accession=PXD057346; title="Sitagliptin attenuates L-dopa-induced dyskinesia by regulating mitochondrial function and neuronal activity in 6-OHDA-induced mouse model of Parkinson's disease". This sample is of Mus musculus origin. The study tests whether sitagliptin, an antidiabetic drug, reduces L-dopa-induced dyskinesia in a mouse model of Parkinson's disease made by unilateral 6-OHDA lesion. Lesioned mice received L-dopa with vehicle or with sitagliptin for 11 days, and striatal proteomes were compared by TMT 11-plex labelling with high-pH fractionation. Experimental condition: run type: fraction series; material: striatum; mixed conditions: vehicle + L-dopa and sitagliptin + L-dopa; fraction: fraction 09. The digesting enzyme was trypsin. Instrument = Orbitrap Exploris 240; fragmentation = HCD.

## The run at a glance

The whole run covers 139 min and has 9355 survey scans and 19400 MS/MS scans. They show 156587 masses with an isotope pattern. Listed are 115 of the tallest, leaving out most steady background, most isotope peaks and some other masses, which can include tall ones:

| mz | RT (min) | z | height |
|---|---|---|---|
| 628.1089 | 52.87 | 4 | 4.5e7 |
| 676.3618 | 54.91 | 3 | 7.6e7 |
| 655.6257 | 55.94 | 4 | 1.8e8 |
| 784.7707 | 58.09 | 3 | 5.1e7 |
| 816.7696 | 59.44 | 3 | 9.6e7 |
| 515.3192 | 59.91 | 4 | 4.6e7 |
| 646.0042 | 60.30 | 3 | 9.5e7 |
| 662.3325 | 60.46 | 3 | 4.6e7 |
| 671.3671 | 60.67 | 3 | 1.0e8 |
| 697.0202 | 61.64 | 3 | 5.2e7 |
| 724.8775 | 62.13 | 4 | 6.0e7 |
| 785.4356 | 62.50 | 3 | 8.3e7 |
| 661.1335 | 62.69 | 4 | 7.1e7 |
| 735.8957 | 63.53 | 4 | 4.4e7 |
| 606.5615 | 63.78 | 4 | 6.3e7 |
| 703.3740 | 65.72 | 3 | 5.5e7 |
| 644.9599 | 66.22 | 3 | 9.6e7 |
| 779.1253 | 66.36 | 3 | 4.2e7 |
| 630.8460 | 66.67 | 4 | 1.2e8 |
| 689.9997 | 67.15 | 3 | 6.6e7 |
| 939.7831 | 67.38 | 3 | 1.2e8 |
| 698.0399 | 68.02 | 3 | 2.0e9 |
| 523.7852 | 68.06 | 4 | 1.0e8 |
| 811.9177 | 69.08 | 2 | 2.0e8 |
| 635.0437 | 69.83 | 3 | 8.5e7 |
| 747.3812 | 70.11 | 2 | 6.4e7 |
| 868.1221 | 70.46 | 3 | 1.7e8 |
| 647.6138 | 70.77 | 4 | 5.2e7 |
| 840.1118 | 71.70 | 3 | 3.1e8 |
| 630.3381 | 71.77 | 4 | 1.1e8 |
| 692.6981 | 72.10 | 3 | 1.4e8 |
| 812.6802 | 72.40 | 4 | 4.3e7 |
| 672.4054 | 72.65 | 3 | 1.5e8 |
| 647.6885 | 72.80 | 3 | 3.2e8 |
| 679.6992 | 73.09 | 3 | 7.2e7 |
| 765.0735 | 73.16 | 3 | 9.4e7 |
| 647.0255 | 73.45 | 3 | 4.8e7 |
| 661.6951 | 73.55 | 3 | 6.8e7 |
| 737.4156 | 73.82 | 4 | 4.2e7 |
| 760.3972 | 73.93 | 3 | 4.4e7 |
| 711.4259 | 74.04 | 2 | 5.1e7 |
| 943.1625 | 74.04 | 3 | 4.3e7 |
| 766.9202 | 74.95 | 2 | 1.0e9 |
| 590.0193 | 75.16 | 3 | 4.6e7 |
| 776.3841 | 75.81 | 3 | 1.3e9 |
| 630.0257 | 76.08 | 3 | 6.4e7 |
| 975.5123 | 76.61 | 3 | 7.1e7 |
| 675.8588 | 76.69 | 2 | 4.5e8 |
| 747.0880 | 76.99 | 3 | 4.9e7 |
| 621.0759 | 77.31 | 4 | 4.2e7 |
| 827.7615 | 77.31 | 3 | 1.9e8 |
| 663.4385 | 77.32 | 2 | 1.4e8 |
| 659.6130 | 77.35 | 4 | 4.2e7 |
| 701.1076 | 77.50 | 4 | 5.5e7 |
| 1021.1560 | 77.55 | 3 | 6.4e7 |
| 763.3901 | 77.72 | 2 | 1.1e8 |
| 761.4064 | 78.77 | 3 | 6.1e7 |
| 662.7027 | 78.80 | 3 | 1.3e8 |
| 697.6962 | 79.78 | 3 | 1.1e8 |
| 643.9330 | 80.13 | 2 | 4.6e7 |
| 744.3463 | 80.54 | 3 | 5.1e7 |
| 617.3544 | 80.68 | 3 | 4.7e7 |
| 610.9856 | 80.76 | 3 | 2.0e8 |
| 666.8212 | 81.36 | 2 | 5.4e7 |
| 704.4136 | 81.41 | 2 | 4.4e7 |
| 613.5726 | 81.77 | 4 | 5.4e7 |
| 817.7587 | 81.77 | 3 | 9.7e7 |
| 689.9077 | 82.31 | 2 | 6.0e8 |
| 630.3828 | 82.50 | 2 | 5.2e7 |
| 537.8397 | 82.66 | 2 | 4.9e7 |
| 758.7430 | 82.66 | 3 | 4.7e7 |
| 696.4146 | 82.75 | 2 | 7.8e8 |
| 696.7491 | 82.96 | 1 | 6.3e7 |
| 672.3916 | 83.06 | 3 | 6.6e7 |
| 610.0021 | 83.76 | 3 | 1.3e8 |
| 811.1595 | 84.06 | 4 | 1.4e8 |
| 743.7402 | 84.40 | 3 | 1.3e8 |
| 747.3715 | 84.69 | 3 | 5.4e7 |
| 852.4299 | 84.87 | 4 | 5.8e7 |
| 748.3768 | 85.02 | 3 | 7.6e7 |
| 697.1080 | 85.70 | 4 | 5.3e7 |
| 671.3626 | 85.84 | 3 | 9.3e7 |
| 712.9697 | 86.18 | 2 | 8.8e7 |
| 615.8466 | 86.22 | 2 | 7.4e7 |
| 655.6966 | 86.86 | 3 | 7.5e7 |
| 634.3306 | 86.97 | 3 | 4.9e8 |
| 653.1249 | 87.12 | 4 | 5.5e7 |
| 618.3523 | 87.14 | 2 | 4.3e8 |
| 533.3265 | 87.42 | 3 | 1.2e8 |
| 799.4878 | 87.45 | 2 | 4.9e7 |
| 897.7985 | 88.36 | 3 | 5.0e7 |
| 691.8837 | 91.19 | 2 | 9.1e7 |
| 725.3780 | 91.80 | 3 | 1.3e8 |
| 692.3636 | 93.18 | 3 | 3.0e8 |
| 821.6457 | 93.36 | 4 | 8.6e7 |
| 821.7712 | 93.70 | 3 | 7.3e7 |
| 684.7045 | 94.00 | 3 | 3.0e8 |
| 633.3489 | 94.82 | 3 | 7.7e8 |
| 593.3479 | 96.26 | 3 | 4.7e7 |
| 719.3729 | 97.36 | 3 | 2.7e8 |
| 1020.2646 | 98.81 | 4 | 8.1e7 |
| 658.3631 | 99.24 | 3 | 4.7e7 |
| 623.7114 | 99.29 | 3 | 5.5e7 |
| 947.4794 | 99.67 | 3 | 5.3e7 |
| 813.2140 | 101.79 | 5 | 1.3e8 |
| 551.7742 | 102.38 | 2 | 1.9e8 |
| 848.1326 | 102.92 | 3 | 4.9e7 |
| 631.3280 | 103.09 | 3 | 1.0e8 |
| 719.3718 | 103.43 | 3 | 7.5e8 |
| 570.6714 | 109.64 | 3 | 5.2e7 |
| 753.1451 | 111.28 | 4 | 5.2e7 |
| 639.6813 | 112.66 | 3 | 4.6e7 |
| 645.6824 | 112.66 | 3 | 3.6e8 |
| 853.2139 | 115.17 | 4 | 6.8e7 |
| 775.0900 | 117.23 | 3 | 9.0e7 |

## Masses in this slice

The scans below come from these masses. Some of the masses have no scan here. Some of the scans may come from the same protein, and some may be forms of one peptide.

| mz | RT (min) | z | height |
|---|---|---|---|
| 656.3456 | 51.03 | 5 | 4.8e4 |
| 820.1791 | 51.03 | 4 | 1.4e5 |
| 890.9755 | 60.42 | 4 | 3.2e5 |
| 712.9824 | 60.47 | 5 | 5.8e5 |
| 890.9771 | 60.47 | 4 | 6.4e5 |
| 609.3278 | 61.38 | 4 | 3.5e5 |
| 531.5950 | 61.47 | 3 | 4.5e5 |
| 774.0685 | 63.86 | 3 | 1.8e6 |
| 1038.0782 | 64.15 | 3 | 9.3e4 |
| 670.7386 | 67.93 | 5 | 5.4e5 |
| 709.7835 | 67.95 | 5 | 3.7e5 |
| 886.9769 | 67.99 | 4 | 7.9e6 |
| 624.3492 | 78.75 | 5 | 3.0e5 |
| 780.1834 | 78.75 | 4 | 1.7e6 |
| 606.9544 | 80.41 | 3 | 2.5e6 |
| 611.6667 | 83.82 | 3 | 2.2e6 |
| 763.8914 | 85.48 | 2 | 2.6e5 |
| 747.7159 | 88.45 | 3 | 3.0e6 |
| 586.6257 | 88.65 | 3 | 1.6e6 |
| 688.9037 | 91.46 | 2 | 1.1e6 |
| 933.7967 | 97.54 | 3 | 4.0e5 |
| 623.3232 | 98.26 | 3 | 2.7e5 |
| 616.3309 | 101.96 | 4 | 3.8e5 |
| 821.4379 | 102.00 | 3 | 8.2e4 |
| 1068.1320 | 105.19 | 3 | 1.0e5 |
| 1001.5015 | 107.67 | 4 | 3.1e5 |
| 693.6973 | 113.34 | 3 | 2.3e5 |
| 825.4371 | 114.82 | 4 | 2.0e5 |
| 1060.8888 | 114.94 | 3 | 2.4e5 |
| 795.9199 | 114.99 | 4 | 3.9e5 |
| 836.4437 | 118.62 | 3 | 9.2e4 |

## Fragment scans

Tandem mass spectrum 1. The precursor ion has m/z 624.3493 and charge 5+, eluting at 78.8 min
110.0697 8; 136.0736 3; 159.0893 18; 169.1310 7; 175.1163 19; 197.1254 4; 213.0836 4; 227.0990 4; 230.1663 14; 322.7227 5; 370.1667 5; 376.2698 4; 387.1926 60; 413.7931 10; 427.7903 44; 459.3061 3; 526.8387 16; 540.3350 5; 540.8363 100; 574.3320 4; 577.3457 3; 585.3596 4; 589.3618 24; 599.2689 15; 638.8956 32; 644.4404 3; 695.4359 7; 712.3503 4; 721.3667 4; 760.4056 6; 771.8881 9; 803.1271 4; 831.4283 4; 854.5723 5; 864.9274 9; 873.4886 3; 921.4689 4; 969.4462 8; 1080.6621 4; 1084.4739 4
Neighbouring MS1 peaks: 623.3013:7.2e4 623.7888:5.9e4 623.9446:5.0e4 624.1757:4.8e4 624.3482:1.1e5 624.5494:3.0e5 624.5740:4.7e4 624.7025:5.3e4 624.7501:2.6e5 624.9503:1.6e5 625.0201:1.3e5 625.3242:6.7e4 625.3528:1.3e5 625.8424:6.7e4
Peak assignments: 175.1163 y1+ +R, 387.1926 y3+ +PD, 599.2689 y5+ +PD, 712.3503 y6+ +L, 969.4462 y9+ +GAE, 1084.4739 y10+ +D, 721.3667 y11++ +K(+229.16), 771.8881 y12++ +T, 864.9274 y13++ +W, 921.4689 y14++ +L, 644.4404 b2+ +(+229.16)-GK(+229.16), 322.7227 b2++, 854.5723 b4+ +PL, 427.7903 b4++, 1080.6621 b6+ +PE, 540.8363 b6++, 589.3618 b7++ +P, 638.8956 b8++ +V, 695.4359 b9++ +L, 370.1667 y3-NH3+, 169.1310 PV-CO internal, 197.1254 PV internal, 213.0836 PD internal, 227.0990 PE internal, 459.3061 TK(+229.16) internal, 574.3320 TK(+229.16)D internal, 760.4056 WTK(+229.16)D internal, 159.0893 immonium W, 230.1663 whole tag
Candidates:
* (+229.16)-GK(+229.16)PLPEPVLWTK(+229.16)DGAELPDPDR (99%)
Protein: Cell adhesion molecule 2 (Cadm2, Q8BLQ9)

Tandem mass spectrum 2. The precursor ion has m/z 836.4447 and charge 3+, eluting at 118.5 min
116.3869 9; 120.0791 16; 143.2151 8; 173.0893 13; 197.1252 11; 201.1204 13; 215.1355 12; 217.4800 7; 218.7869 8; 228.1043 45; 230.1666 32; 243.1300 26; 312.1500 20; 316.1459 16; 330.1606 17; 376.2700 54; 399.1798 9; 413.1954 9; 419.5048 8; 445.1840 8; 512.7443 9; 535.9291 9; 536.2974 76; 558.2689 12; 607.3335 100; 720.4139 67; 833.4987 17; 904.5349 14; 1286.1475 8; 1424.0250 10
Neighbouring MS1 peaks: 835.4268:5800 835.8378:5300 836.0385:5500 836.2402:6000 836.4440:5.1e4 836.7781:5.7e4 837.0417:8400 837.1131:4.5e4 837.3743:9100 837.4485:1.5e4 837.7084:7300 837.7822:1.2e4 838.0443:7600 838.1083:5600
Peak assignments: 376.2700 y1+ +K(+229.16), 536.2974 y2+ +C(+57.02), 607.3335 y3+ +A, 720.4139 y4+ +L, 833.4987 y5+ +L, 904.5349 y6+ +A, 243.1300 b2+ +LE, 330.1606 b3+ +S, 558.2689 b5+ +LD, 312.1500 b3-H2O+, 215.1355 a2+, 173.0893 TA internal, 201.1204 SL internal, 316.1459 SLD internal, 445.1840 ESLD internal, 230.1666 whole tag
Candidates:
* LESLDISNTSITDITALLAC(+57.02)K(+229.16) (90%)
Protein: Protein zyg-11 homolog B (Zyg11b, Q3UFS0)

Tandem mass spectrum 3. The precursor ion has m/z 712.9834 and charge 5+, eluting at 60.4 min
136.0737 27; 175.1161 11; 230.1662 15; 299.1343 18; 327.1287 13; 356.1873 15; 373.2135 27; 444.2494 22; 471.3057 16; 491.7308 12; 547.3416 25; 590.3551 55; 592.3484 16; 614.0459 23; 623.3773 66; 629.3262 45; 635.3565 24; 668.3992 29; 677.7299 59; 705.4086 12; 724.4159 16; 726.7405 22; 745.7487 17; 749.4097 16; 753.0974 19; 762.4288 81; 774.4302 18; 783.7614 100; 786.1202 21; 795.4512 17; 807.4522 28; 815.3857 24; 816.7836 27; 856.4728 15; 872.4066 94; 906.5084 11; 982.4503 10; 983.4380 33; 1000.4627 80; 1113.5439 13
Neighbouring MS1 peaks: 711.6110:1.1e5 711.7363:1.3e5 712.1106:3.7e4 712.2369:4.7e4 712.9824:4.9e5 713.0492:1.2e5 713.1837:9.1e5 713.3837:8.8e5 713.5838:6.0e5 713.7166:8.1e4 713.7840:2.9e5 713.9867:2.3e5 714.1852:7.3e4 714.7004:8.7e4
Peak assignments: 175.1161 y1+ +R, 373.2135 y3+ +PT, 444.2494 y4+ +A, 629.3262 y6+ +GQ, 815.3857 y8+ +GE, 872.4066 y9+ +G, 1000.4627 y10+ +Q, 1113.5439 y11+ +I, 471.3057 b3+ +(+229.16)-AGI, 592.3484 b7++, 547.3416 b9+++ +VK(+229.16), 590.3551 b10+++ +E, 623.3773 b11+++ +V, 677.7299 b12+++ +Y, 726.7405 b13+++ +M(+15.99), 745.7487 b14+++ +G, 783.7614 b15+++ +N, 816.7836 b16+++ +V, 356.1873 y3-NH3+, 982.4503 y10-H2O+, 983.4380 y10-NH3+, 491.7308 y10-H2O++, 136.0737 immonium Y, 230.1662 whole tag
Candidates:
* (+229.16)-AGIPK(+229.16)EEVK(+229.16)EVYM(+15.99)GNVIQGGEGQAPTR (99%)
Protein: Acetyl-CoA acetyltransferase, mitochondrial (Acat1, Q8QZT1)

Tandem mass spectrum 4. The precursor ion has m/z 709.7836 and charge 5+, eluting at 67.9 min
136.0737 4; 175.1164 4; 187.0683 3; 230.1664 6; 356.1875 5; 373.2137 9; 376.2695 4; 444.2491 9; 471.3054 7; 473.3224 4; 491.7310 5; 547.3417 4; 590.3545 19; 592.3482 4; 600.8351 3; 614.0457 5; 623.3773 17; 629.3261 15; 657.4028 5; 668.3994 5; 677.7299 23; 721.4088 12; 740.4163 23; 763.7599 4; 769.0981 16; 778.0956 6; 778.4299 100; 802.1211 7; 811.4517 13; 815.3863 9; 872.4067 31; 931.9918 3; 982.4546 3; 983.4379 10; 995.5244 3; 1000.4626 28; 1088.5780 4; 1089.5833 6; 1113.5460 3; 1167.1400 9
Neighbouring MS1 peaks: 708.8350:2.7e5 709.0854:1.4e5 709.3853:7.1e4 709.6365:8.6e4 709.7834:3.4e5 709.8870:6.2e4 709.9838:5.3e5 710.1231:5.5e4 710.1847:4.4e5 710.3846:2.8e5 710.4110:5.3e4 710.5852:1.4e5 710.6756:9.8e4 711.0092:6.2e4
Compared with scan 3, this peptide measures about 16.00 Da lighter. Recurring here: that scan's y1+, y3+, y4+, y6+, y8+, y9+, y10+ and y11+. Moved by the same mass, divided by the ion's charge: scan 3's b13+++ to 721.4088, b14+++ to 740.4163, b15+++ to 778.4299, b16+++ to 811.4517.
Peak assignments: 175.1164 y1+ +R, 373.2137 y3+ +PT, 444.2491 y4+ +A, 629.3261 y6+ +GQ, 815.3863 y8+ +GE, 872.4067 y9+ +G, 1000.4626 y10+ +Q, 1113.5460 y11+ +I, 471.3054 b3+ +(+229.16)-AGI, 592.3482 b7++, 547.3417 b9+++ +VK(+229.16), 590.3545 b10+++ +E, 623.3773 b11+++ +V, 677.7299 b12+++ +Y, 721.4088 b13+++ +M, 740.4163 b14+++ +G, 1167.1400 b15++ +N, 778.4299 b15+++, 811.4517 b16+++ +V, 356.1875 y3-NH3+, 982.4546 y10-H2O+, 983.4379 y10-NH3+, 491.7310 y10-H2O++, 187.0683 GE internal, 136.0737 immonium Y, 230.1664 whole tag
Candidates:
* (+229.16)-AGIPK(+229.16)EEVK(+229.16)EVYMGNVIQGGEGQAPTR (99%)
Protein: Acetyl-CoA acetyltransferase, mitochondrial (Acat1, Q8QZT1)

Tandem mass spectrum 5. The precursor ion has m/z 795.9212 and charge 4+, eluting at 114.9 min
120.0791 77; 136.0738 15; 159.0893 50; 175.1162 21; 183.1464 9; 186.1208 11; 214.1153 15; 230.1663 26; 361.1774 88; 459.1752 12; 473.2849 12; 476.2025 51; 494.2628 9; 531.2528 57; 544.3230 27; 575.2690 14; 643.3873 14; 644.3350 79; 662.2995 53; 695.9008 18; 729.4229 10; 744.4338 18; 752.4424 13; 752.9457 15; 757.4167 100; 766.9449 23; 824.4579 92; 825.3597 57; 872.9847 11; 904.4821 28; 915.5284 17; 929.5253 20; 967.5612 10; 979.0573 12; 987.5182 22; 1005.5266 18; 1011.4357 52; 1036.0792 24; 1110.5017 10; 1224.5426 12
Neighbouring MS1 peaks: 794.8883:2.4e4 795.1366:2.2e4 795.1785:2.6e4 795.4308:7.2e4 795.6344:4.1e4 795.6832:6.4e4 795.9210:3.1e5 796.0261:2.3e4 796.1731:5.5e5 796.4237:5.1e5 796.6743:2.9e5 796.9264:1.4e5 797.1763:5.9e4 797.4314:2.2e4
Peak assignments: 175.1162 y1+ +R, 361.1774 y3+ +GE, 476.2025 y4+ +N(+0.98), 575.2690 y5+ +V, 662.2995 y6+ +S, 825.3597 y7+ +Y, 1011.4357 y8+ +W, 1110.5017 y9+ +V, 1224.5426 y10+ +N, 531.2528 b3+ +(+229.16)-EGD, 644.3350 b4+ +L, 757.4167 b5+ +L, 904.4821 b6+ +F, 1005.5266 b7+ +T, 766.9449 b10++ +VAK(+229.16), 824.4579 b11++ +D, 872.9847 b12++ +P, 929.5253 b13++ +I, 979.0573 b14++ +V, 1036.0792 b15++ +N, 459.1752 y4-NH3+, 987.5182 b7-H2O+, 729.4229 a5+, 186.1208 VN-CO internal, 214.1153 VN internal, 473.2849 K(+229.16)D internal, 544.3230 AK(+229.16)D internal, 643.3873 VAK(+229.16)D internal, 120.0791 immonium F, 136.0738 immonium Y, 159.0893 immonium W, 230.1663 whole tag
Candidates:
* (+229.16)-EGDLLFTVAK(+229.16)DPIVNVWYSVN(+0.98)GER (99%)
Protein: Eukaryotic translation initiation factor 3 subunit I (Eif3i, Q9QZD9)

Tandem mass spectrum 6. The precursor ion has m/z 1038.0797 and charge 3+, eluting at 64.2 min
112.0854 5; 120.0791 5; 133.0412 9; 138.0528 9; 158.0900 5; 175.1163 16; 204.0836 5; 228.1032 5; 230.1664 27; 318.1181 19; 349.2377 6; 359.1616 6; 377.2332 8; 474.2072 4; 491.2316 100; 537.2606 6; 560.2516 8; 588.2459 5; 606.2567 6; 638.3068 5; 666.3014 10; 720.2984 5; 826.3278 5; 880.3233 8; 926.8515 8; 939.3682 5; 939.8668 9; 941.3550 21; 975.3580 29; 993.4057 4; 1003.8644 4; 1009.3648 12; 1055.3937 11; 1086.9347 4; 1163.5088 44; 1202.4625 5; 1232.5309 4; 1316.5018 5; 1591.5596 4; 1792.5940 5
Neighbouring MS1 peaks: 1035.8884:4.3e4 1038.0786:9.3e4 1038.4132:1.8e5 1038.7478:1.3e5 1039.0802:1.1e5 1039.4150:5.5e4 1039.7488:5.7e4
Peak assignments: 175.1163 y1+ +R, 491.2316 y4+ +GVC(+57.02), 606.2567 y5+ +N(+0.98), 720.2984 y7+ +GG, 880.3233 y8+ +C(+57.02), 993.4057 y9+ +I, 1163.5088 y11+ +GL, 377.2332 b1+ +(+229.16)-F, 537.2606 b2+ +C(+57.02), 666.3014 b3+ +E, 826.3278 b4+ +C(+57.02), 941.3550 b5+ +D, 1055.3937 b6+ +N, 1202.4625 b7+ +F, 1316.5018 b8+ +N, 1591.5596 b10+ +C(+57.02)D, 975.3580 b13++ +RSN(+0.98), 1003.8644 b14++ +G, 158.0900 y1-NH3+, 318.1181 y2-NH3+, 474.2072 y4-NH3+, 349.2377 a1+, 638.3068 a3+, 359.1616 DRS internal, 112.0854 immonium R-NH3, 120.0791 immonium F, 133.0412 immonium C(cam), 230.1664 whole tag
Candidates:
* (+229.16)-FC(+57.02)EC(+57.02)DNFNC(+57.02)DRSN(+0.98)GLIC(+57.02)GGN(+0.98)GVC(+57.02)R (99%)
Protein: Integrin beta-1 (Itgb1, P09055)

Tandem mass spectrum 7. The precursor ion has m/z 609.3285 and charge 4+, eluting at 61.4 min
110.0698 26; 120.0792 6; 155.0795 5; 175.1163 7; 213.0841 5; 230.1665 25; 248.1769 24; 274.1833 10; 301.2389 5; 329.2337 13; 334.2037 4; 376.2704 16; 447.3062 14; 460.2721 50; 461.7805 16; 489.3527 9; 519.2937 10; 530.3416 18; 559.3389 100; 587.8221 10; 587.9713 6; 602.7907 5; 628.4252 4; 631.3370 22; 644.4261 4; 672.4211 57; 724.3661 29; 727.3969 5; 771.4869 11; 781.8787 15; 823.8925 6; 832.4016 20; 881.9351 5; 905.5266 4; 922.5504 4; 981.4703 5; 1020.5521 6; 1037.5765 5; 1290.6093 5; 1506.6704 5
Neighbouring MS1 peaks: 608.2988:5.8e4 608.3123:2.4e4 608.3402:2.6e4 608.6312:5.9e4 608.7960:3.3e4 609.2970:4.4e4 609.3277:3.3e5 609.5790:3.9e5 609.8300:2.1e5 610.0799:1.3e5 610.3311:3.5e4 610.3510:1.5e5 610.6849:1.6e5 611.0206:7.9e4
Peak assignments: 376.2704 y1+ +K(+229.16), 489.3527 y2+ +L, 922.5504 y5+ +NYR, 461.7805 y5++, 1037.5765 y6+ +D, 519.2937 y6++, 587.8221 y7++ +H, 631.3370 y8++ +S, 724.3661 y10++ +GE, 781.8787 y11++ +D, 832.4016 y12++ +T, 881.9351 y13++ +V, 329.2337 b1+ +(+229.16)-V, 460.2721 b2+ +M, 559.3389 b3+ +V, 672.4211 b4+ +I, 771.4869 b5+ +V, 628.4252 y3-NH3+, 905.5266 y5-NH3+, 1020.5521 y6-NH3+, 823.8925 y12-NH3++, 301.2389 a1+, 644.4261 a4+, 110.0698 immonium H, 230.1665 whole tag
Candidates:
* (+229.16)-VMVIVTDGESHDNYRLK(+229.16) (99%)
Protein: Integrin alpha-1 (Itga1, Q3V3R4)

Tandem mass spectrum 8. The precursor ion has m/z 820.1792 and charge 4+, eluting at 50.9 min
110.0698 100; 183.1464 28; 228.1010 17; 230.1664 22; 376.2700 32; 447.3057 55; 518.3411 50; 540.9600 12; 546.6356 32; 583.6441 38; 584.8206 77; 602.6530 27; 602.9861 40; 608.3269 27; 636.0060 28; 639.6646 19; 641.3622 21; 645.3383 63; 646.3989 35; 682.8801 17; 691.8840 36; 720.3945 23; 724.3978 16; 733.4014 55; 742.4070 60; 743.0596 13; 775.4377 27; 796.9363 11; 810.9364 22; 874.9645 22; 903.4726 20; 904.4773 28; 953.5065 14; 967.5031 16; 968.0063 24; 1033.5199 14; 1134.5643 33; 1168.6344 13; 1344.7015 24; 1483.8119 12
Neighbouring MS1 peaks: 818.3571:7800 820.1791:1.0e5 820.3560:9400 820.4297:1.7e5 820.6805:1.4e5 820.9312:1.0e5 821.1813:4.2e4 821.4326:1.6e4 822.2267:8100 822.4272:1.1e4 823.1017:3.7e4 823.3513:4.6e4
Peak assignments: 376.2700 y1+ +K(+229.16), 447.3057 y2+ +A, 518.3411 y3+ +A, 646.3989 y4+ +Q, 775.4377 y5+ +E, 904.4773 y6+ +E, 1033.5199 y7+ +E, 1134.5643 y8+ +T, 1344.7015 y10+ +PI, 1168.6344 b8+, 584.8206 b8++, 641.3622 b9++ +L, 691.8840 b10++ +T, 1483.8119 b11+ +T, 742.4070 b11++, 810.9364 b12++ +H, 540.9600 b12+++, 874.9645 b13++ +Q, 583.6441 b13+++, 903.4726 b14++ +G, 602.6530 b14+++, 967.5031 b15++ +Q, 645.3383 b15+++, 682.8801 b10-H2O++, 733.4014 b11-H2O++, 110.0698 immonium H, 230.1664 whole tag, 602.9861 b14+++ 13C, 968.0063 b15++ 13C
Candidates:
* (+229.16)-VTRPQELDLTTHQGQPITEEEQAAK(+229.16) (99%)
Protein: Ras association (RalGDS/AF-6) and pleckstrin homology domains 1 (Raph1, F2Z3U3)

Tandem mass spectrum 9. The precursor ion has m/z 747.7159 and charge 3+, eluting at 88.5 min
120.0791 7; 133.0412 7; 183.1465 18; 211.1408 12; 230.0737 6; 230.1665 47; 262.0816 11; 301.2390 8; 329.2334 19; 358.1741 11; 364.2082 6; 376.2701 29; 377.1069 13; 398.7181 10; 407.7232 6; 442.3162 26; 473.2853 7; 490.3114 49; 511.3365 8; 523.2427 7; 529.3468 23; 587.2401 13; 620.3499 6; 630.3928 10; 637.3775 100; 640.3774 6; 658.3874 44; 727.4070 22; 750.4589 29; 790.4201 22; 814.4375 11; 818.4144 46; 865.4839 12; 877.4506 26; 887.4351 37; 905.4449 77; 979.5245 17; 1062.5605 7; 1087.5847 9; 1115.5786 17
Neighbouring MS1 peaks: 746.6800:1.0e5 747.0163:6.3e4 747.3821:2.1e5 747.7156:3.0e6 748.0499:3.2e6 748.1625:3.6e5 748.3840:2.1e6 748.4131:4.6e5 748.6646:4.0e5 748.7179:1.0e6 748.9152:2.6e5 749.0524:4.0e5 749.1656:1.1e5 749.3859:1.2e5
Peak assignments: 376.2701 y1+ +K(+229.16), 490.3114 y2+ +N, 637.3775 y3+ +F, 750.4589 y4+ +I, 865.4839 y5+ +D, 979.5245 y6+ +N, 329.2334 b1+ +(+229.16)-V, 442.3162 b2+ +L, 529.3468 b3+ +S, 658.3874 b4+ +E, 818.4144 b5+ +C(+57.02), 905.4449 b6+ +S, 1115.5786 b8+ +PL, 473.2853 y2-NH3+, 620.3499 y3-NH3+, 1062.5605 y7-CH4SO+, 511.3365 b3-H2O+, 640.3774 b4-H2O+, 887.4351 b6-H2O+, 301.2390 a1+, 630.3928 a4+, 790.4201 a5+, 877.4506 a6+, 1087.5847 a8+, 183.1465 PL-CO internal, 211.1408 PL internal, 230.0737 ND internal, 262.0816 M(+15.99)N internal, 358.1741 PLM(+15.99) internal, 377.1069 SEC(+57.02) internal, 587.2401 PLM(+15.99)ND internal, 120.0791 immonium F, 133.0412 immonium C(cam), 230.1665 whole tag
Candidates:
* (+229.16)-VLSEC(+57.02)SPLM(+15.99)NDIFNK(+229.16) (99%)
Protein: Coatomer subunit beta (Copb1, Q9JIF7)

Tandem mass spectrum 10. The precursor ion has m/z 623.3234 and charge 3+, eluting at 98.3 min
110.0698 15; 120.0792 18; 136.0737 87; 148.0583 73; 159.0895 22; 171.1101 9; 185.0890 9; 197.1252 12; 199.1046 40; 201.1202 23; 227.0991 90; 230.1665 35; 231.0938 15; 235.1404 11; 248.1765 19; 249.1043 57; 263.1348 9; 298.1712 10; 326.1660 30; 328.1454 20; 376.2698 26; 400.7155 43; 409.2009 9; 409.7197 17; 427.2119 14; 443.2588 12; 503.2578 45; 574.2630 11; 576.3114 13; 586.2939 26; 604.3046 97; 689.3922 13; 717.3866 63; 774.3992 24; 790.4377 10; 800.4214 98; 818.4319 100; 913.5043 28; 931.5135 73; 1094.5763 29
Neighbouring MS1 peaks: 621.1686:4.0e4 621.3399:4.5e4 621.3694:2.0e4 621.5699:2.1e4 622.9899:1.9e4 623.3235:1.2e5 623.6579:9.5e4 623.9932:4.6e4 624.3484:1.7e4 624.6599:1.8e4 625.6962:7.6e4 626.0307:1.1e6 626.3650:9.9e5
Peak assignments: 148.0583 y1+ +E, 249.1043 y2+ +T, 574.2630 y5+ +PEV, 503.2578 b3+ +(+229.16)-GSE, 604.3046 b4+ +T, 717.3866 b5+ +L, 818.4319 b6+ +T, 931.5135 b7+ +L, 1094.5763 b8+ +Y, 231.0938 y2-H2O+, 586.2939 b4-H2O+, 800.4214 b6-H2O+, 913.5043 b7-H2O+, 576.3114 a4+, 689.3922 a5+, 790.4377 a6+, 171.1101 TP-CO internal, 199.1046 TP internal, 201.1202 VT internal, 227.0991 PE internal, 235.1404 YV-CO internal, 263.1348 YV internal, 298.1712 VTP internal, 326.1660 PEV internal, 328.1454 TPE internal, 427.2119 VTPE internal, 136.0737 immonium Y, 230.1665 whole tag
Candidates:
* (+229.16)-GSETLTLYVTPEVTE (99%)
Protein: Serine protease HTRA2, mitochondrial (Htra2, Q9JIY5)

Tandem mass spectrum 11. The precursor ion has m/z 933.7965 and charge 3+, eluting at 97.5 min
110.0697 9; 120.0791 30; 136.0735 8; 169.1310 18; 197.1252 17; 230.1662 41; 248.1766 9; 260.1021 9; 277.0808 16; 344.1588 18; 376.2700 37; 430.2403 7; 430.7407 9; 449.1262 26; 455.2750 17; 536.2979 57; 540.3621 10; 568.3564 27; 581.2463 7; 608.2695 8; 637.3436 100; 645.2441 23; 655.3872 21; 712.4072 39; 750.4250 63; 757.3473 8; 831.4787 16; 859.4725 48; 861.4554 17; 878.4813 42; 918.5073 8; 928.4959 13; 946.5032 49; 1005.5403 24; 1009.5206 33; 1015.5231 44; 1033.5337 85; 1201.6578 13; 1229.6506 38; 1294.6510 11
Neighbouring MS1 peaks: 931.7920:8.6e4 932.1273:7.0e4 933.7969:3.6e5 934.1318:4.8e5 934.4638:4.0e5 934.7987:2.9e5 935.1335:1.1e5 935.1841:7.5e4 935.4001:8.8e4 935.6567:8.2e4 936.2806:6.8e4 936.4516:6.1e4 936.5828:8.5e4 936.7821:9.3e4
Peak assignments: 376.2700 y1+ +K(+229.16), 536.2979 y2+ +C(+57.02), 637.3436 y3+ +T, 750.4250 y4+ +L, 878.4813 y5+ +Q, 1009.5206 y6+ +M, 1294.6510 y9+ +GDL, 455.2750 b2+ +(+229.16)-PQ, 568.3564 b3+ +I, 655.3872 b4+ +S, 712.4072 b5+ +G, 859.4725 b6+ +F, 946.5032 b7+ +S, 1033.5337 b8+ +S, 1229.6506 b10+ +PV, 861.4554 y5-NH3+, 430.7407 y5-H2O++, 928.4959 b7-H2O+, 1015.5231 b8-H2O+, 540.3621 a3+, 831.4787 a6+, 918.5073 a7+, 1005.5403 a8+, 1201.6578 a10+, 169.1310 PV-CO internal, 197.1252 PV internal, 260.1021 MQ internal, 277.0808 M(+15.99)E internal, 344.1588 PVM(+15.99) internal, 449.1262 M(+15.99)EGD internal, 645.2441 PVM(+15.99)EGD internal, 120.0791 immonium F, 230.1662 whole tag
Candidates:
* (+229.16)-PQISGFSSPVM(+15.99)EGDLMQLTC(+57.02)K(+229.16) (99%)
Protein: Cell adhesion molecule 2 (Cadm2, Q8BLQ9)

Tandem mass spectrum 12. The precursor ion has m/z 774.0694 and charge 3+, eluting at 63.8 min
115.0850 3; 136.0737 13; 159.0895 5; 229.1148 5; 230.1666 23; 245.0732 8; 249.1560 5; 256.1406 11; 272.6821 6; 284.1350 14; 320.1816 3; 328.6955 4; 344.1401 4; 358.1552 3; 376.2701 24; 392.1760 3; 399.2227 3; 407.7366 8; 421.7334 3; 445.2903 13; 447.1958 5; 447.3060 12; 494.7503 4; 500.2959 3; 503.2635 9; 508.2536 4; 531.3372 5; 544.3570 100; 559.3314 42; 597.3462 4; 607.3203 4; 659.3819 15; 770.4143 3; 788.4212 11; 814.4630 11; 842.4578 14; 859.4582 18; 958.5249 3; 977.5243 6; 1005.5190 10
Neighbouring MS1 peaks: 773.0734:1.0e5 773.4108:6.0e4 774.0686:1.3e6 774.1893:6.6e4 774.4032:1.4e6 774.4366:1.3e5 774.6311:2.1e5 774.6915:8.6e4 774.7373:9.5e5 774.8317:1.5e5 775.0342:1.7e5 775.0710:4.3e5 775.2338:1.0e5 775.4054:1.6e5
Peak assignments: 376.2701 y1+ +K(+229.16), 447.3060 y2+ +A, 544.3570 y3+ +P, 272.6821 y3++, 659.3819 y4+ +D, 788.4212 y5+ +E, 859.4582 y6+ +A, 958.5249 y7+ +V, 445.2903 b2+ +SK(+229.16), 559.3314 b3+ +N, 328.6955 b4++ +P, 842.4578 b5+ +W, 421.7334 b5++, 1005.5190 b6+ +Y, 503.2635 b6++, 770.4143 y5-H2O+, 320.1816 b4-NH3++, 494.7503 b6-NH3++, 531.3372 a3+, 814.4630 a5+, 977.5243 a6+, 229.1148 ID internal, 245.0732 DE internal, 256.1406 PW-CO internal, 284.1350 PW internal, 344.1401 DEV internal, 358.1552 IDE internal, 392.1760 YID internal, 447.1958 PWY internal, 136.0737 immonium Y, 159.0895 immonium W, 230.1666 whole tag
Candidates:
* SK(+229.16)NPWYIDEVAEDPAK(+229.16) (99%)
Protein: Ubiquitin carboxyl-terminal hydrolase CYLD (Cyld, Q80TQ2)

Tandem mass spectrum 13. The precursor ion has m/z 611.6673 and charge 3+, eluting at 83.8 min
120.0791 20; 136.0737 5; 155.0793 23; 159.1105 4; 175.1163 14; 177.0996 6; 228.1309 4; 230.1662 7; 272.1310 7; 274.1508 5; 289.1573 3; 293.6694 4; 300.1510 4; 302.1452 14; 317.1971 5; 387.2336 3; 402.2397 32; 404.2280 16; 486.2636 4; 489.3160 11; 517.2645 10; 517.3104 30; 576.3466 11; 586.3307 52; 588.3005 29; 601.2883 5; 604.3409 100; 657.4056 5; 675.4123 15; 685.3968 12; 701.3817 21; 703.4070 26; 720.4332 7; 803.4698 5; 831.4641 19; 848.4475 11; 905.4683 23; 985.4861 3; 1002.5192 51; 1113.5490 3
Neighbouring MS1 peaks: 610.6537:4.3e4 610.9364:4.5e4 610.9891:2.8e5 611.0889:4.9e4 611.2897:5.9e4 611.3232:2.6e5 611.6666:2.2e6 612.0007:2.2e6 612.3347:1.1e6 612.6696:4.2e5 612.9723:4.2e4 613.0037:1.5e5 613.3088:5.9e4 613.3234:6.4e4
Peak assignments: 175.1163 y1+ +R, 289.1573 y2+ +N, 402.2397 y3+ +L, 517.2645 y4+ +D, 588.3005 y5+ +A, 701.3817 y6+ +L, 848.4475 y7+ +F, 905.4683 y8+ +G, 1002.5192 y9+ +P, 317.1971 b1+ +(+229.16)-S, 404.2280 b2+ +S, 517.3104 b3+ +L, 604.3409 b4+ +S, 703.4070 b5+ +V, 831.4641 b6+ +Q, 272.1310 y2-NH3+, 985.4861 y9-NH3+, 1113.5490 y10-NH3+, 586.3307 b4-H2O+, 685.3968 b5-H2O+, 489.3160 a3+, 576.3466 a4+, 675.4123 a5+, 803.4698 a6+, 155.0793 PG internal, 228.1309 VQ internal, 300.1510 LAD internal, 302.1452 PGF internal, 486.2636 PGFLA internal, 601.2883 PGFLAD internal, 120.0791 immonium F, 230.1662 whole tag
Candidates:
* (+229.16)-SSLSVQPGFLADLNR (99%)
Protein: Ras association (RalGDS/AF-6) and pleckstrin homology domains 1 (Raph1, F2Z3U3)

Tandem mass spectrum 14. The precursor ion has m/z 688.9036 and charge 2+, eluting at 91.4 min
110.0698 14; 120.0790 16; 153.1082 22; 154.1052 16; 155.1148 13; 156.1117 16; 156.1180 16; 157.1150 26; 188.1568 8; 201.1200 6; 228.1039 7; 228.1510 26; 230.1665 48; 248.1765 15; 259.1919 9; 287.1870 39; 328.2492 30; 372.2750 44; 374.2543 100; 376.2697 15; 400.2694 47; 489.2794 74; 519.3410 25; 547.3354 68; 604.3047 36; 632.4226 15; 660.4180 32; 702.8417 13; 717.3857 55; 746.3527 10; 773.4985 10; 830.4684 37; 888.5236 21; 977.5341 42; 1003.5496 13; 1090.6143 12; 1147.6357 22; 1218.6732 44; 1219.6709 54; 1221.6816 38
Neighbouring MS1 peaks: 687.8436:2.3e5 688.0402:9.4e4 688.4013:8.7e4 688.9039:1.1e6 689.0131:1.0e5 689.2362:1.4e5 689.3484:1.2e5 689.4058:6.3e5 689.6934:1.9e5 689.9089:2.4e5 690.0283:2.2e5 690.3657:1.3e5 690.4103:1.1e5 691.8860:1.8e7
Peak assignments: nothing assigned
Candidates: unassigned

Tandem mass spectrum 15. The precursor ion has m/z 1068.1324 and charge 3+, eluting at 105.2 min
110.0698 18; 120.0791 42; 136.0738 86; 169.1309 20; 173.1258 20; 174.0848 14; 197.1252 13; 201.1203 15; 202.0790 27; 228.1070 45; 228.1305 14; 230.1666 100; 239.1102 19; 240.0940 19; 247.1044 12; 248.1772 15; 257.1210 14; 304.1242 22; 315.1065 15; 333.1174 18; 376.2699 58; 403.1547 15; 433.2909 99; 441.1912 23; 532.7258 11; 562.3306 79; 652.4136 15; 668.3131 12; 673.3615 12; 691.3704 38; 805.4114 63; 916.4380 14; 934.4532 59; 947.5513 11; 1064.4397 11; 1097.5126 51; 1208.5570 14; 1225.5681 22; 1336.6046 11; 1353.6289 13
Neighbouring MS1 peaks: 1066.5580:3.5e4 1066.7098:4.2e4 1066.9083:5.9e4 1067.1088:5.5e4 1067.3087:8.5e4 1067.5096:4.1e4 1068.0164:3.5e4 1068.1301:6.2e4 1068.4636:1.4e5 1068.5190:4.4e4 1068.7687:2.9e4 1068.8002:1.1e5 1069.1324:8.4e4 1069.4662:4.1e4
Peak assignments: 376.2699 y1+ +K(+229.16), 433.2909 y2+ +G, 562.3306 y3+ +E, 691.3704 y4+ +E, 805.4114 y5+ +N, 934.4532 y6+ +E, 1097.5126 y7+ +Y, 1225.5681 y8+ +Q, 1353.6289 y9+ +Q, 202.0790 b2+ +NS, 333.1174 b3+ +M, 673.3615 y4-H2O+, 916.4380 y6-H2O+, 1336.6046 y9-NH3+, 668.3131 y9-H2O++, 315.1065 b3-H2O+, 174.0848 a2+, 169.1309 PV-CO internal, 173.1258 TV-CO internal, 197.1252 PV internal, 201.1203 TV internal, 228.1305 VQ internal, 257.1210 QQ internal, 441.1912 PVED internal, 120.0791 immonium F, 136.0738 immonium Y, 230.1666 whole tag
Candidates:
* NSMSFSGPVEDMFGYTVQQYENEEGK(+229.16) (90%)
Protein: Integrin alpha-1 (Itga1, Q3V3R4)

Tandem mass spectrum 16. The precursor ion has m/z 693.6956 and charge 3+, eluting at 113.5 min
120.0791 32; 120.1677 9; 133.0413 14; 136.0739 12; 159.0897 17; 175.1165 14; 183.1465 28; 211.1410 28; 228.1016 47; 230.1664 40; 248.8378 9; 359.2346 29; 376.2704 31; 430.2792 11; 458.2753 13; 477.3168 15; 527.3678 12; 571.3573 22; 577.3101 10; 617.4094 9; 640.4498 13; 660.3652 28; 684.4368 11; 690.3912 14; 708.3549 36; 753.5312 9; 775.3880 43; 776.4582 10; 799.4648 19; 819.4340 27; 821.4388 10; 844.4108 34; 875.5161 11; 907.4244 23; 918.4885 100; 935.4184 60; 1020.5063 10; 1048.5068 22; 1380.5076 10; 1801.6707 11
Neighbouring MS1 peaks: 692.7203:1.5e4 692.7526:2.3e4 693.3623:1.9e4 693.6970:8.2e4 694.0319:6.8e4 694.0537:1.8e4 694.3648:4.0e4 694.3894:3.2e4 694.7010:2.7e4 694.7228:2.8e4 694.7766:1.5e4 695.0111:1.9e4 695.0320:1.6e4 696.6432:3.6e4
Peak assignments: 175.1165 y1+ +R, 359.2346 y3+ +AL, 708.3549 y6+ +FSD, 821.4388 y7+ +L, 918.4885 y8+ +P, 430.2792 b2+ +(+229.16)-LS, 660.3652 b4+ +TE, 775.3880 b5+ +D, 935.4184 b6+ +C(+57.02), 1048.5068 b7+ +L, 907.4244 a6+, 1020.5063 a7+, 120.0791 immonium F, 133.0413 immonium C(cam), 230.1664 whole tag
Candidates:
* (+229.16)-LSTEDC(+57.02)LIPLFSDALR (99%)
Protein: Serine/threonine-protein kinase SMG1 (Smg1, Q8BKX6)
Likely also present: (+229.16)-AFELELSWVGELTK(+229.16)/3 at m/z 694.05, with 376.2704 y1+, 477.3168 y2+, 577.3101 b3+, 690.3912 b4+, 776.4582 y5+, 819.4340 b5+

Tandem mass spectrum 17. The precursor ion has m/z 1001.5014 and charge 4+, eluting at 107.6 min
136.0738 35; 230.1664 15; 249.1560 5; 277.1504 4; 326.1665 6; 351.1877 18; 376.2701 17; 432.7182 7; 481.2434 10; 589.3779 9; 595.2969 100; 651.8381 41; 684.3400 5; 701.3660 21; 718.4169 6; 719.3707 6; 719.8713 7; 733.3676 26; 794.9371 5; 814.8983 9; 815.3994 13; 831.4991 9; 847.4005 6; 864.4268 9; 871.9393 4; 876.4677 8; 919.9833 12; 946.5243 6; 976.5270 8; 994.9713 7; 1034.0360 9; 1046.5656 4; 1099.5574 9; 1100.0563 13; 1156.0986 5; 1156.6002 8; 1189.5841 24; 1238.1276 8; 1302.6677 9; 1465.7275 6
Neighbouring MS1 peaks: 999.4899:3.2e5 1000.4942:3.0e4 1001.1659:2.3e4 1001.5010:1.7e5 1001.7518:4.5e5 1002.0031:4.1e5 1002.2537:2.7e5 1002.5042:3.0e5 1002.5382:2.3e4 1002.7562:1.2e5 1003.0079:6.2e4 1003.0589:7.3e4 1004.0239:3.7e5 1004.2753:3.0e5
Peak assignments: 376.2701 y1+ +K(+229.16), 589.3779 y3+ +NV, 718.4169 y4+ +E, 831.4991 y5+ +L, 946.5243 y6+ +D, 701.3660 b4+, 351.1877 b4++, 864.4268 b5+ +Y, 432.7182 b5++, 481.2434 b6++ +P, 1189.5841 b8+ +ID, 595.2969 b8++, 1302.6677 b9+ +L, 651.8381 b9++, 1465.7275 b10+ +Y, 733.3676 b10++, 814.8983 b11++ +Y, 684.3400 b4-NH3+, 847.4005 b5-NH3+, 249.1560 LY-CO internal, 277.1504 LY internal, 326.1665 PID internal, 136.0738 immonium Y, 230.1664 whole tag, 815.3994 b11++ 13C
Candidates:
* (+229.16)-RAEDYPIDLYYLMDLSYSM(+15.99)K(+229.16)DDLENVK(+229.16) (45%)
* (+229.16)-RAEDYPIDLYYLM(+15.99)DLSYSMK(+229.16)DDLENVK(+229.16) (45%)
Same sequence; the site is what is uncertain.
Protein: Integrin beta-1 (Itgb1, P09055)

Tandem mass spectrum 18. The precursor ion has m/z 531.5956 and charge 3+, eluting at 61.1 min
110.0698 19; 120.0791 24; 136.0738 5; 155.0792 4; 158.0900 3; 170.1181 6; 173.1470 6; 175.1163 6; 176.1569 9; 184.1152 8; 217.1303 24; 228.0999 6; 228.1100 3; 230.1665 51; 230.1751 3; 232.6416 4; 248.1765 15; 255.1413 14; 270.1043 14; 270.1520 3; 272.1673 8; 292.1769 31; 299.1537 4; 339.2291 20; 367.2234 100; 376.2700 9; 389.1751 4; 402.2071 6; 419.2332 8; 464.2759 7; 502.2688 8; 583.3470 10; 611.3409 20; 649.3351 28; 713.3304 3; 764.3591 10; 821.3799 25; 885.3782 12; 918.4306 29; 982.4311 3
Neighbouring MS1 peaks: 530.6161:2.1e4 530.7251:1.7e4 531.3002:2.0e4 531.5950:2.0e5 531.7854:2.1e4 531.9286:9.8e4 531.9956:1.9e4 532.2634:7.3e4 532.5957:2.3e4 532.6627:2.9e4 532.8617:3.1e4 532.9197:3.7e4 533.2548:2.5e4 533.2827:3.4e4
Peak assignments: 175.1163 y1+ +R, 272.1673 y2+ +P, 419.2332 y3+ +F, 713.3304 y5+ +FM(+15.99), 885.3782 y7+ +GD, 982.4311 y8+ +P, 367.2234 b1+ +(+229.16)-H, 184.1152 b1++, 464.2759 b2+ +P, 232.6416 b2++, 611.3409 b3+ +F, 158.0900 y1-NH3+, 255.1413 y2-NH3+, 402.2071 y3-NH3+, 502.2688 y4-CH4SO+, 649.3351 y5-CH4SO+, 764.3591 y6-CH4SO+, 821.3799 y7-CH4SO+, 918.4306 y8-CH4SO+, 339.2291 a1+, 583.3470 a3+, 155.0792 PG internal, 270.1043 PGD internal, 110.0698 immonium H, 120.0791 immonium F, 230.1665 whole tag
Candidates:
* (+229.16)-HPFPGDFM(+15.99)FPR (99%)
Protein: Neural cell adhesion molecule L1-like protein (Chl1, P70232)

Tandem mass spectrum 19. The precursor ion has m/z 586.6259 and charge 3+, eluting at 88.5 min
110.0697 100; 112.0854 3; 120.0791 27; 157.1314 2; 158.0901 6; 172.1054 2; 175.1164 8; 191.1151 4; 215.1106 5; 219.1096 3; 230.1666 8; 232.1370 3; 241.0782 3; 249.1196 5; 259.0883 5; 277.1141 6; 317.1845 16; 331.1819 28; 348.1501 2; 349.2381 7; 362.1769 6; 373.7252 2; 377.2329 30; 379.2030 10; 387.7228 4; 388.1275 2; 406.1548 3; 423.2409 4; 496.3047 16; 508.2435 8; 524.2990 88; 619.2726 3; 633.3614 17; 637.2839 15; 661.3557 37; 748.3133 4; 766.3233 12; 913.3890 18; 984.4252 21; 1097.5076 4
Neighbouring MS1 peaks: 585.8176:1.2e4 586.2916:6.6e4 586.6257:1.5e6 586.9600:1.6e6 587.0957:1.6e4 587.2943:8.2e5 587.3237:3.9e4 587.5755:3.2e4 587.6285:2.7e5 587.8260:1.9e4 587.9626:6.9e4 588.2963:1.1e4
Peak assignments: 175.1164 y1+ +R, 232.1370 y2+ +G, 379.2030 y3+ +F, 508.2435 y4+ +E, 637.2839 y5+ +E, 766.3233 y6+ +E, 913.3890 y7+ +F, 984.4252 y8+ +A, 1097.5076 y9+ +L, 377.2329 b1+ +(+229.16)-F, 524.2990 b2+ +F, 661.3557 b3+ +H, 331.1819 b3++, 387.7228 b4++ +L, 423.2409 b5++ +A, 158.0901 y1-NH3+, 215.1106 y2-NH3+, 362.1769 y3-NH3+, 619.2726 y5-H2O+, 748.3133 y6-H2O+, 349.2381 a1+, 496.3047 a2+, 633.3614 a3+, 191.1151 AF-CO internal, 219.1096 AF internal, 241.0782 EE-H2O internal, 249.1196 FE-CO internal, 259.0883 EE internal, 277.1141 FE internal, 348.1501 AFE internal, 388.1275 EEE internal, 406.1548 FEE internal, 110.0697 immonium H, 112.0854 immonium R-NH3, 120.0791 immonium F, 230.1666 whole tag
Candidates:
* (+229.16)-FFHLAFEEEFGR (99%)
Protein: Eukaryotic translation initiation factor 3 subunit I (Eif3i, Q9QZD9)

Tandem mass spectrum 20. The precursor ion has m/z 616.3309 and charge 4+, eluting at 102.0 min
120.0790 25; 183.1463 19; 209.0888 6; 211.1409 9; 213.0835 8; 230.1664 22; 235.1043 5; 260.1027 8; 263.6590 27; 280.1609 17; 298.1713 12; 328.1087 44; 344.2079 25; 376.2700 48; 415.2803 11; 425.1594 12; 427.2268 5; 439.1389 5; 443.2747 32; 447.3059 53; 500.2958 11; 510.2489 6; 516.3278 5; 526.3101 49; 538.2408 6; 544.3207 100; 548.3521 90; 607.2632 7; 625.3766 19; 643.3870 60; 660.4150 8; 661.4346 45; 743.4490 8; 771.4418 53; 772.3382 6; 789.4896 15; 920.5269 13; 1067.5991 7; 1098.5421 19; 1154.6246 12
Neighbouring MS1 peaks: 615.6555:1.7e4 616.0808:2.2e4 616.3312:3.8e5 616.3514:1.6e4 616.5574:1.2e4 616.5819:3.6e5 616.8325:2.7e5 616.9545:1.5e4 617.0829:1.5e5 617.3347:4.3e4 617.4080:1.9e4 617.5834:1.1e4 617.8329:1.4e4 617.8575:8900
Peak assignments: 376.2700 y1+ +K(+229.16), 447.3059 y2+ +A, 548.3521 y3+ +T, 661.4346 y4+ +L, 789.4896 y5+ +Q, 920.5269 y6+ +M, 1067.5991 y7+ +F, 1154.6246 y8+ +S, 344.2079 b1+ +(+229.16)-N, 443.2747 b2+ +V, 544.3207 b3+ +T, 643.3870 b4+ +V, 771.4418 b5+ +Q, 1098.5421 b8+ +PDD, 526.3101 b3-H2O+, 625.3766 b4-H2O+, 415.2803 a2+, 516.3278 a3+, 743.4490 a5+, 183.1463 PI-CO internal, 211.1409 PI internal, 213.0835 PD internal, 235.1043 SF internal, 260.1027 MQ internal, 280.1609 PIS-H2O internal, 298.1713 PIS internal, 328.1087 PDD internal, 425.1594 PDDP internal, 538.2408 PDDPI internal, 120.0790 immonium F, 230.1664 whole tag
Candidates:
* (+229.16)-NVTVQPDDPISFMQLTAK(+229.16) (99%)
Protein: Coatomer subunit beta (Copb1, Q9JIF7)

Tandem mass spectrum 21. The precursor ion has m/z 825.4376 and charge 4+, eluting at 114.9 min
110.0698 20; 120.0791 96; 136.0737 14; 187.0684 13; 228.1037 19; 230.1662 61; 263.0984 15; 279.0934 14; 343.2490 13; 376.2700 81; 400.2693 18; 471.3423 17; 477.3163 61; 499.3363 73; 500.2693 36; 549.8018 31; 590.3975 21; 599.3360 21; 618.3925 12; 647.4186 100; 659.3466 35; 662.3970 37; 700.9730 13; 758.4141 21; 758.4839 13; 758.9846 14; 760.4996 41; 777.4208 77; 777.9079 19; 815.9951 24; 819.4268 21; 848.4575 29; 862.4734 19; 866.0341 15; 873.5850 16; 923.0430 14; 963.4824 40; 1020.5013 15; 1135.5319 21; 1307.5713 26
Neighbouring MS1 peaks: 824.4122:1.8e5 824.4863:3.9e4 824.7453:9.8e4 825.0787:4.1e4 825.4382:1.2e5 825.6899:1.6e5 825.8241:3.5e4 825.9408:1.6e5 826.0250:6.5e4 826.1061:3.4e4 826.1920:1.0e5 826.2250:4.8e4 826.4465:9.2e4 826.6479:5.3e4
Peak assignments: 376.2700 y1+ +K(+229.16), 477.3163 y2+ +T, 590.3975 y3+ +L, 647.4186 y4+ +G, 760.4996 y5+ +L, 873.5850 y6+ +L, 700.9730 y9++ +AK(+229.16)V, 758.4839 y10++ +D, 815.9951 y11++ +D, 923.0430 y13++ +DV, 343.2490 b1+ +(+229.16)-L, 400.2693 b2+ +G, 499.3363 b3+ +V, 662.3970 b4+ +Y, 777.4208 b5+ +D, 848.4575 b6+ +A, 963.4824 b7+ +D, 1020.5013 b8+ +G, 1135.5319 b9+ +D, 1307.5713 b11+ +GD, 471.3423 a3+, 187.0684 DA internal, 263.0984 DF internal, 279.0934 YD internal, 659.3466 DDAK(+229.16) internal, 120.0791 immonium F, 136.0737 immonium Y, 230.1662 whole tag, 758.9846 y10++ 13C
Candidates:
* (+229.16)-LGVYDADGDGDFDVDDAK(+229.16)VLLGLTK(+229.16) (99%)
Protein: Isoform 3 of Aspartyl/asparaginyl beta-hydroxylase (Asph, Q8BSY0-3)

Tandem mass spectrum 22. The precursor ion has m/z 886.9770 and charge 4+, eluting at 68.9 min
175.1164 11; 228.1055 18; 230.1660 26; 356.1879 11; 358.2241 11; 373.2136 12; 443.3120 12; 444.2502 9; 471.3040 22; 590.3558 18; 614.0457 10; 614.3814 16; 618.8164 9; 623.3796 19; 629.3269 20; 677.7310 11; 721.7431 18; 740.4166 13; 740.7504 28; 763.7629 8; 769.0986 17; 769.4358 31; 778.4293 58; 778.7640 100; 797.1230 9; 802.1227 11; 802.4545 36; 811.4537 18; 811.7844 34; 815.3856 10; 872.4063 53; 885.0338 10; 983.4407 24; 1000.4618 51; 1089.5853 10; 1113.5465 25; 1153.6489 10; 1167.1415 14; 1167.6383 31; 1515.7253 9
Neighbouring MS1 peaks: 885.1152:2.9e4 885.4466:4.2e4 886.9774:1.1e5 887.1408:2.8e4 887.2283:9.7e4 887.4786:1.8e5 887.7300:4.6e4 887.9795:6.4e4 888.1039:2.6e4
The same neutral mass as scan 4, in a different charge state. Shared peaks include scan 4's y1+, y3+, y4+, y6+, y8+, y9+, y10+ and y11+.
Peak assignments: 175.1164 y1+ +R, 373.2136 y3+ +PT, 444.2502 y4+ +A, 629.3269 y6+ +GQ, 815.3856 y8+ +GE, 872.4063 y9+ +G, 1000.4618 y10+ +Q, 1113.5465 y11+ +I, 358.2241 b2+ +(+229.16)-AG, 471.3040 b3+ +I, 885.0338 b10++, 590.3558 b10+++, 623.3796 b11+++ +V, 677.7310 b12+++ +Y, 740.4166 b14+++ +MG, 1167.1415 b15++ +N, 778.4293 b15+++, 811.4537 b16+++ +V, 356.1879 y3-NH3+, 983.4407 y10-NH3+, 443.3120 a3+, 230.1660 whole tag, 740.7504 b14+++ 13C, 778.7640 b15+++ 13C, 811.7844 b16+++ 13C, 1167.6383 b15++ 13C
Candidates:
* (+229.16)-AGIPK(+229.16)EEVK(+229.16)EVYMGNVIQGGEGQAPTR (99%)
Protein: Acetyl-CoA acetyltransferase, mitochondrial (Acat1, Q8QZT1)

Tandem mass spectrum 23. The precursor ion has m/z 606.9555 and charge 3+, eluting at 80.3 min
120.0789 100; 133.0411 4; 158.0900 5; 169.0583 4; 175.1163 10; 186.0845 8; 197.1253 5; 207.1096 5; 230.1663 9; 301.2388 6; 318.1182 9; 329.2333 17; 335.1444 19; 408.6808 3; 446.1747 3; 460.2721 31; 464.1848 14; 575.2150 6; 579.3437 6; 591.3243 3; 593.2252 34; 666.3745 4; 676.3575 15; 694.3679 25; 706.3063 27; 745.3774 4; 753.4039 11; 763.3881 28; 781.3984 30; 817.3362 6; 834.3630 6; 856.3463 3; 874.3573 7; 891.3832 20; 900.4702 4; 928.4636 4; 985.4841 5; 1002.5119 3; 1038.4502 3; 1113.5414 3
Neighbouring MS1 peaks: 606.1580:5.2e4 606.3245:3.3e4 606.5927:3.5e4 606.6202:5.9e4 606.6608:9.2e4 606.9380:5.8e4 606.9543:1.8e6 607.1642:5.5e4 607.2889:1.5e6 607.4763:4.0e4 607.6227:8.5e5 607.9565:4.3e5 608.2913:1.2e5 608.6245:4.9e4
Peak assignments: 175.1163 y1+ +R, 335.1444 y2+ +C(+57.02), 464.1848 y3+ +E, 593.2252 y4+ +E, 706.3063 y5+ +I, 834.3630 y6+ +Q, 891.3832 y7+ +G, 1038.4502 y8+ +F, 329.2333 b1+ +(+229.16)-V, 460.2721 b2+ +M, 694.3679 b4+ +FS, 781.3984 b5+ +S, 928.4636 b6+ +F, 985.4841 b7+ +G, 1113.5414 b8+ +Q, 158.0900 y1-NH3+, 318.1182 y2-NH3+, 446.1747 y3-H2O+, 575.2150 y4-H2O+, 817.3362 y6-NH3+, 408.6808 y6-H2O++, 874.3573 y7-NH3+, 676.3575 b4-H2O+, 763.3881 b5-H2O+, 301.2388 a1+, 579.3437 a3+, 666.3745 a4+, 753.4039 a5+, 900.4702 a6+, 186.0845 GQ internal, 120.0789 immonium F, 133.0411 immonium C(cam), 230.1663 whole tag
Candidates:
* (+229.16)-VMFSSFGQIEEC(+57.02)R (99%)
Protein: CUGBP Elav-like family member 1 (Celf1, P28659)

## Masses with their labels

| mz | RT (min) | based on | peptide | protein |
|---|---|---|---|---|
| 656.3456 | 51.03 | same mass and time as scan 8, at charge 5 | (+229.16)-VTRPQELDLTTHQGQPITEEEQAAK(+229.16) | Raph1 |
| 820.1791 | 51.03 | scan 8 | (+229.16)-VTRPQELDLTTHQGQPITEEEQAAK(+229.16) | Raph1 |
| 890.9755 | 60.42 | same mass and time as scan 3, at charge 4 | (+229.16)-AGIPK(+229.16)EEVK(+229.16)EVYM(+15.99)GNVIQGGEGQAPTR | Acat1 |
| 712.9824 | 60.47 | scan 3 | (+229.16)-AGIPK(+229.16)EEVK(+229.16)EVYM(+15.99)GNVIQGGEGQAPTR | Acat1 |
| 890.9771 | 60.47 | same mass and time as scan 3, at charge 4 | (+229.16)-AGIPK(+229.16)EEVK(+229.16)EVYM(+15.99)GNVIQGGEGQAPTR | Acat1 |
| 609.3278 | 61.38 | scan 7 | (+229.16)-VMVIVTDGESHDNYRLK(+229.16) | Itga1 |
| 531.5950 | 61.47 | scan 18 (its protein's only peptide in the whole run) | (+229.16)-HPFPGDFM(+15.99)FPR | Chl1 (rests on one peptide) |
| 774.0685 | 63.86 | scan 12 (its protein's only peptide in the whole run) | SK(+229.16)NPWYIDEVAEDPAK(+229.16) | Cyld (rests on one peptide) |
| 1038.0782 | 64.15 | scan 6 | (+229.16)-FC(+57.02)EC(+57.02)DNFNC(+57.02)DRSN(+0.98)GLIC(+57.02)GGN(+0.98)GVC(+57.02)R | Itgb1 |
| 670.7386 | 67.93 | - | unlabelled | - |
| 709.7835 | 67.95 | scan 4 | (+229.16)-AGIPK(+229.16)EEVK(+229.16)EVYMGNVIQGGEGQAPTR | Acat1 |
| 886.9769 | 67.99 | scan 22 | (+229.16)-AGIPK(+229.16)EEVK(+229.16)EVYMGNVIQGGEGQAPTR | Acat1 |
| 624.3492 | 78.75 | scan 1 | (+229.16)-GK(+229.16)PLPEPVLWTK(+229.16)DGAELPDPDR | Cadm2 |
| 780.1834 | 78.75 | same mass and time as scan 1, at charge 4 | (+229.16)-GK(+229.16)PLPEPVLWTK(+229.16)DGAELPDPDR | Cadm2 |
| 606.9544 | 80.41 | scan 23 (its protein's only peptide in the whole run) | (+229.16)-VMFSSFGQIEEC(+57.02)R | Celf1 (rests on one peptide) |
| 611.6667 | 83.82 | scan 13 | (+229.16)-SSLSVQPGFLADLNR | Raph1 |
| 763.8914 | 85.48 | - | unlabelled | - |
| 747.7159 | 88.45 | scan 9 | (+229.16)-VLSEC(+57.02)SPLM(+15.99)NDIFNK(+229.16) | Copb1 |
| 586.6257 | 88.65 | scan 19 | (+229.16)-FFHLAFEEEFGR | Eif3i |
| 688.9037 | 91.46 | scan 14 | unlabelled | - |
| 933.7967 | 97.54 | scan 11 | (+229.16)-PQISGFSSPVM(+15.99)EGDLMQLTC(+57.02)K(+229.16) | Cadm2 |
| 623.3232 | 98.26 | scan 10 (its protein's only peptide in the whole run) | (+229.16)-GSETLTLYVTPEVTE | Htra2 (rests on one peptide) |
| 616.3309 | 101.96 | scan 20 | (+229.16)-NVTVQPDDPISFMQLTAK(+229.16) | Copb1 |
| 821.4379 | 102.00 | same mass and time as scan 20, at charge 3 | (+229.16)-NVTVQPDDPISFMQLTAK(+229.16) | Copb1 |
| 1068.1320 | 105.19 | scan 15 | NSMSFSGPVEDMFGYTVQQYENEEGK(+229.16) | Itga1 |
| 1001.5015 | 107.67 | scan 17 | (+229.16)-RAEDYPIDLYYLMDLSYSM(+15.99)K(+229.16)DDLENVK(+229.16) (site uncertain) | Itgb1 |
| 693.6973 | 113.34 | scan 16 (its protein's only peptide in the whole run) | (+229.16)-LSTEDC(+57.02)LIPLFSDALR | Smg1 (rests on one peptide) |
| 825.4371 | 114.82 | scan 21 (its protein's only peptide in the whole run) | (+229.16)-LGVYDADGDGDFDVDDAK(+229.16)VLLGLTK(+229.16) | Asph (rests on one peptide) |
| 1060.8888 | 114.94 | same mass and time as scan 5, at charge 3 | (+229.16)-EGDLLFTVAK(+229.16)DPIVNVWYSVN(+0.98)GER | Eif3i |
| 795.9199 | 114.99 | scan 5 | (+229.16)-EGDLLFTVAK(+229.16)DPIVNVWYSVN(+0.98)GER | Eif3i |
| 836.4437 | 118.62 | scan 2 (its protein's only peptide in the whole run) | LESLDISNTSITDITALLAC(+57.02)K(+229.16) | Zyg11b (rests on one peptide) |

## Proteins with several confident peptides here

- Scans 1 and 11: 2 peptides of Cell adhesion molecule 2 (Cadm2, Q8BLQ9). These scans cover residues 127-147 and 252-273 of its 435 residues.
- Scans 5 and 19: 2 peptides of Eukaryotic translation initiation factor 3 subunit I (Eif3i, Q9QZD9). These scans cover residues 21-44 and 269-280 of its 325 residues.
- Scans 6 and 17: 2 peptides of Integrin beta-1 (Itgb1, P09055). These scans cover residues 137-163 and 552-575 of its 798 residues.
- Scans 7 and 15: 2 peptides of Integrin alpha-1 (Itga1, Q3V3R4). These scans cover residues 35-60 and 275-291 of its 1179 residues.
- Scans 8 and 13: 2 peptides of Ras association (RalGDS/AF-6) and pleckstrin homology domains 1 (Raph1, F2Z3U3). These scans cover residues 227-251 and 1172-1186 of its 1266 residues.
- Scans 9 and 20: 2 peptides of Coatomer subunit beta (Copb1, Q9JIF7). These scans cover residues 619-633 and 662-679 of its 953 residues.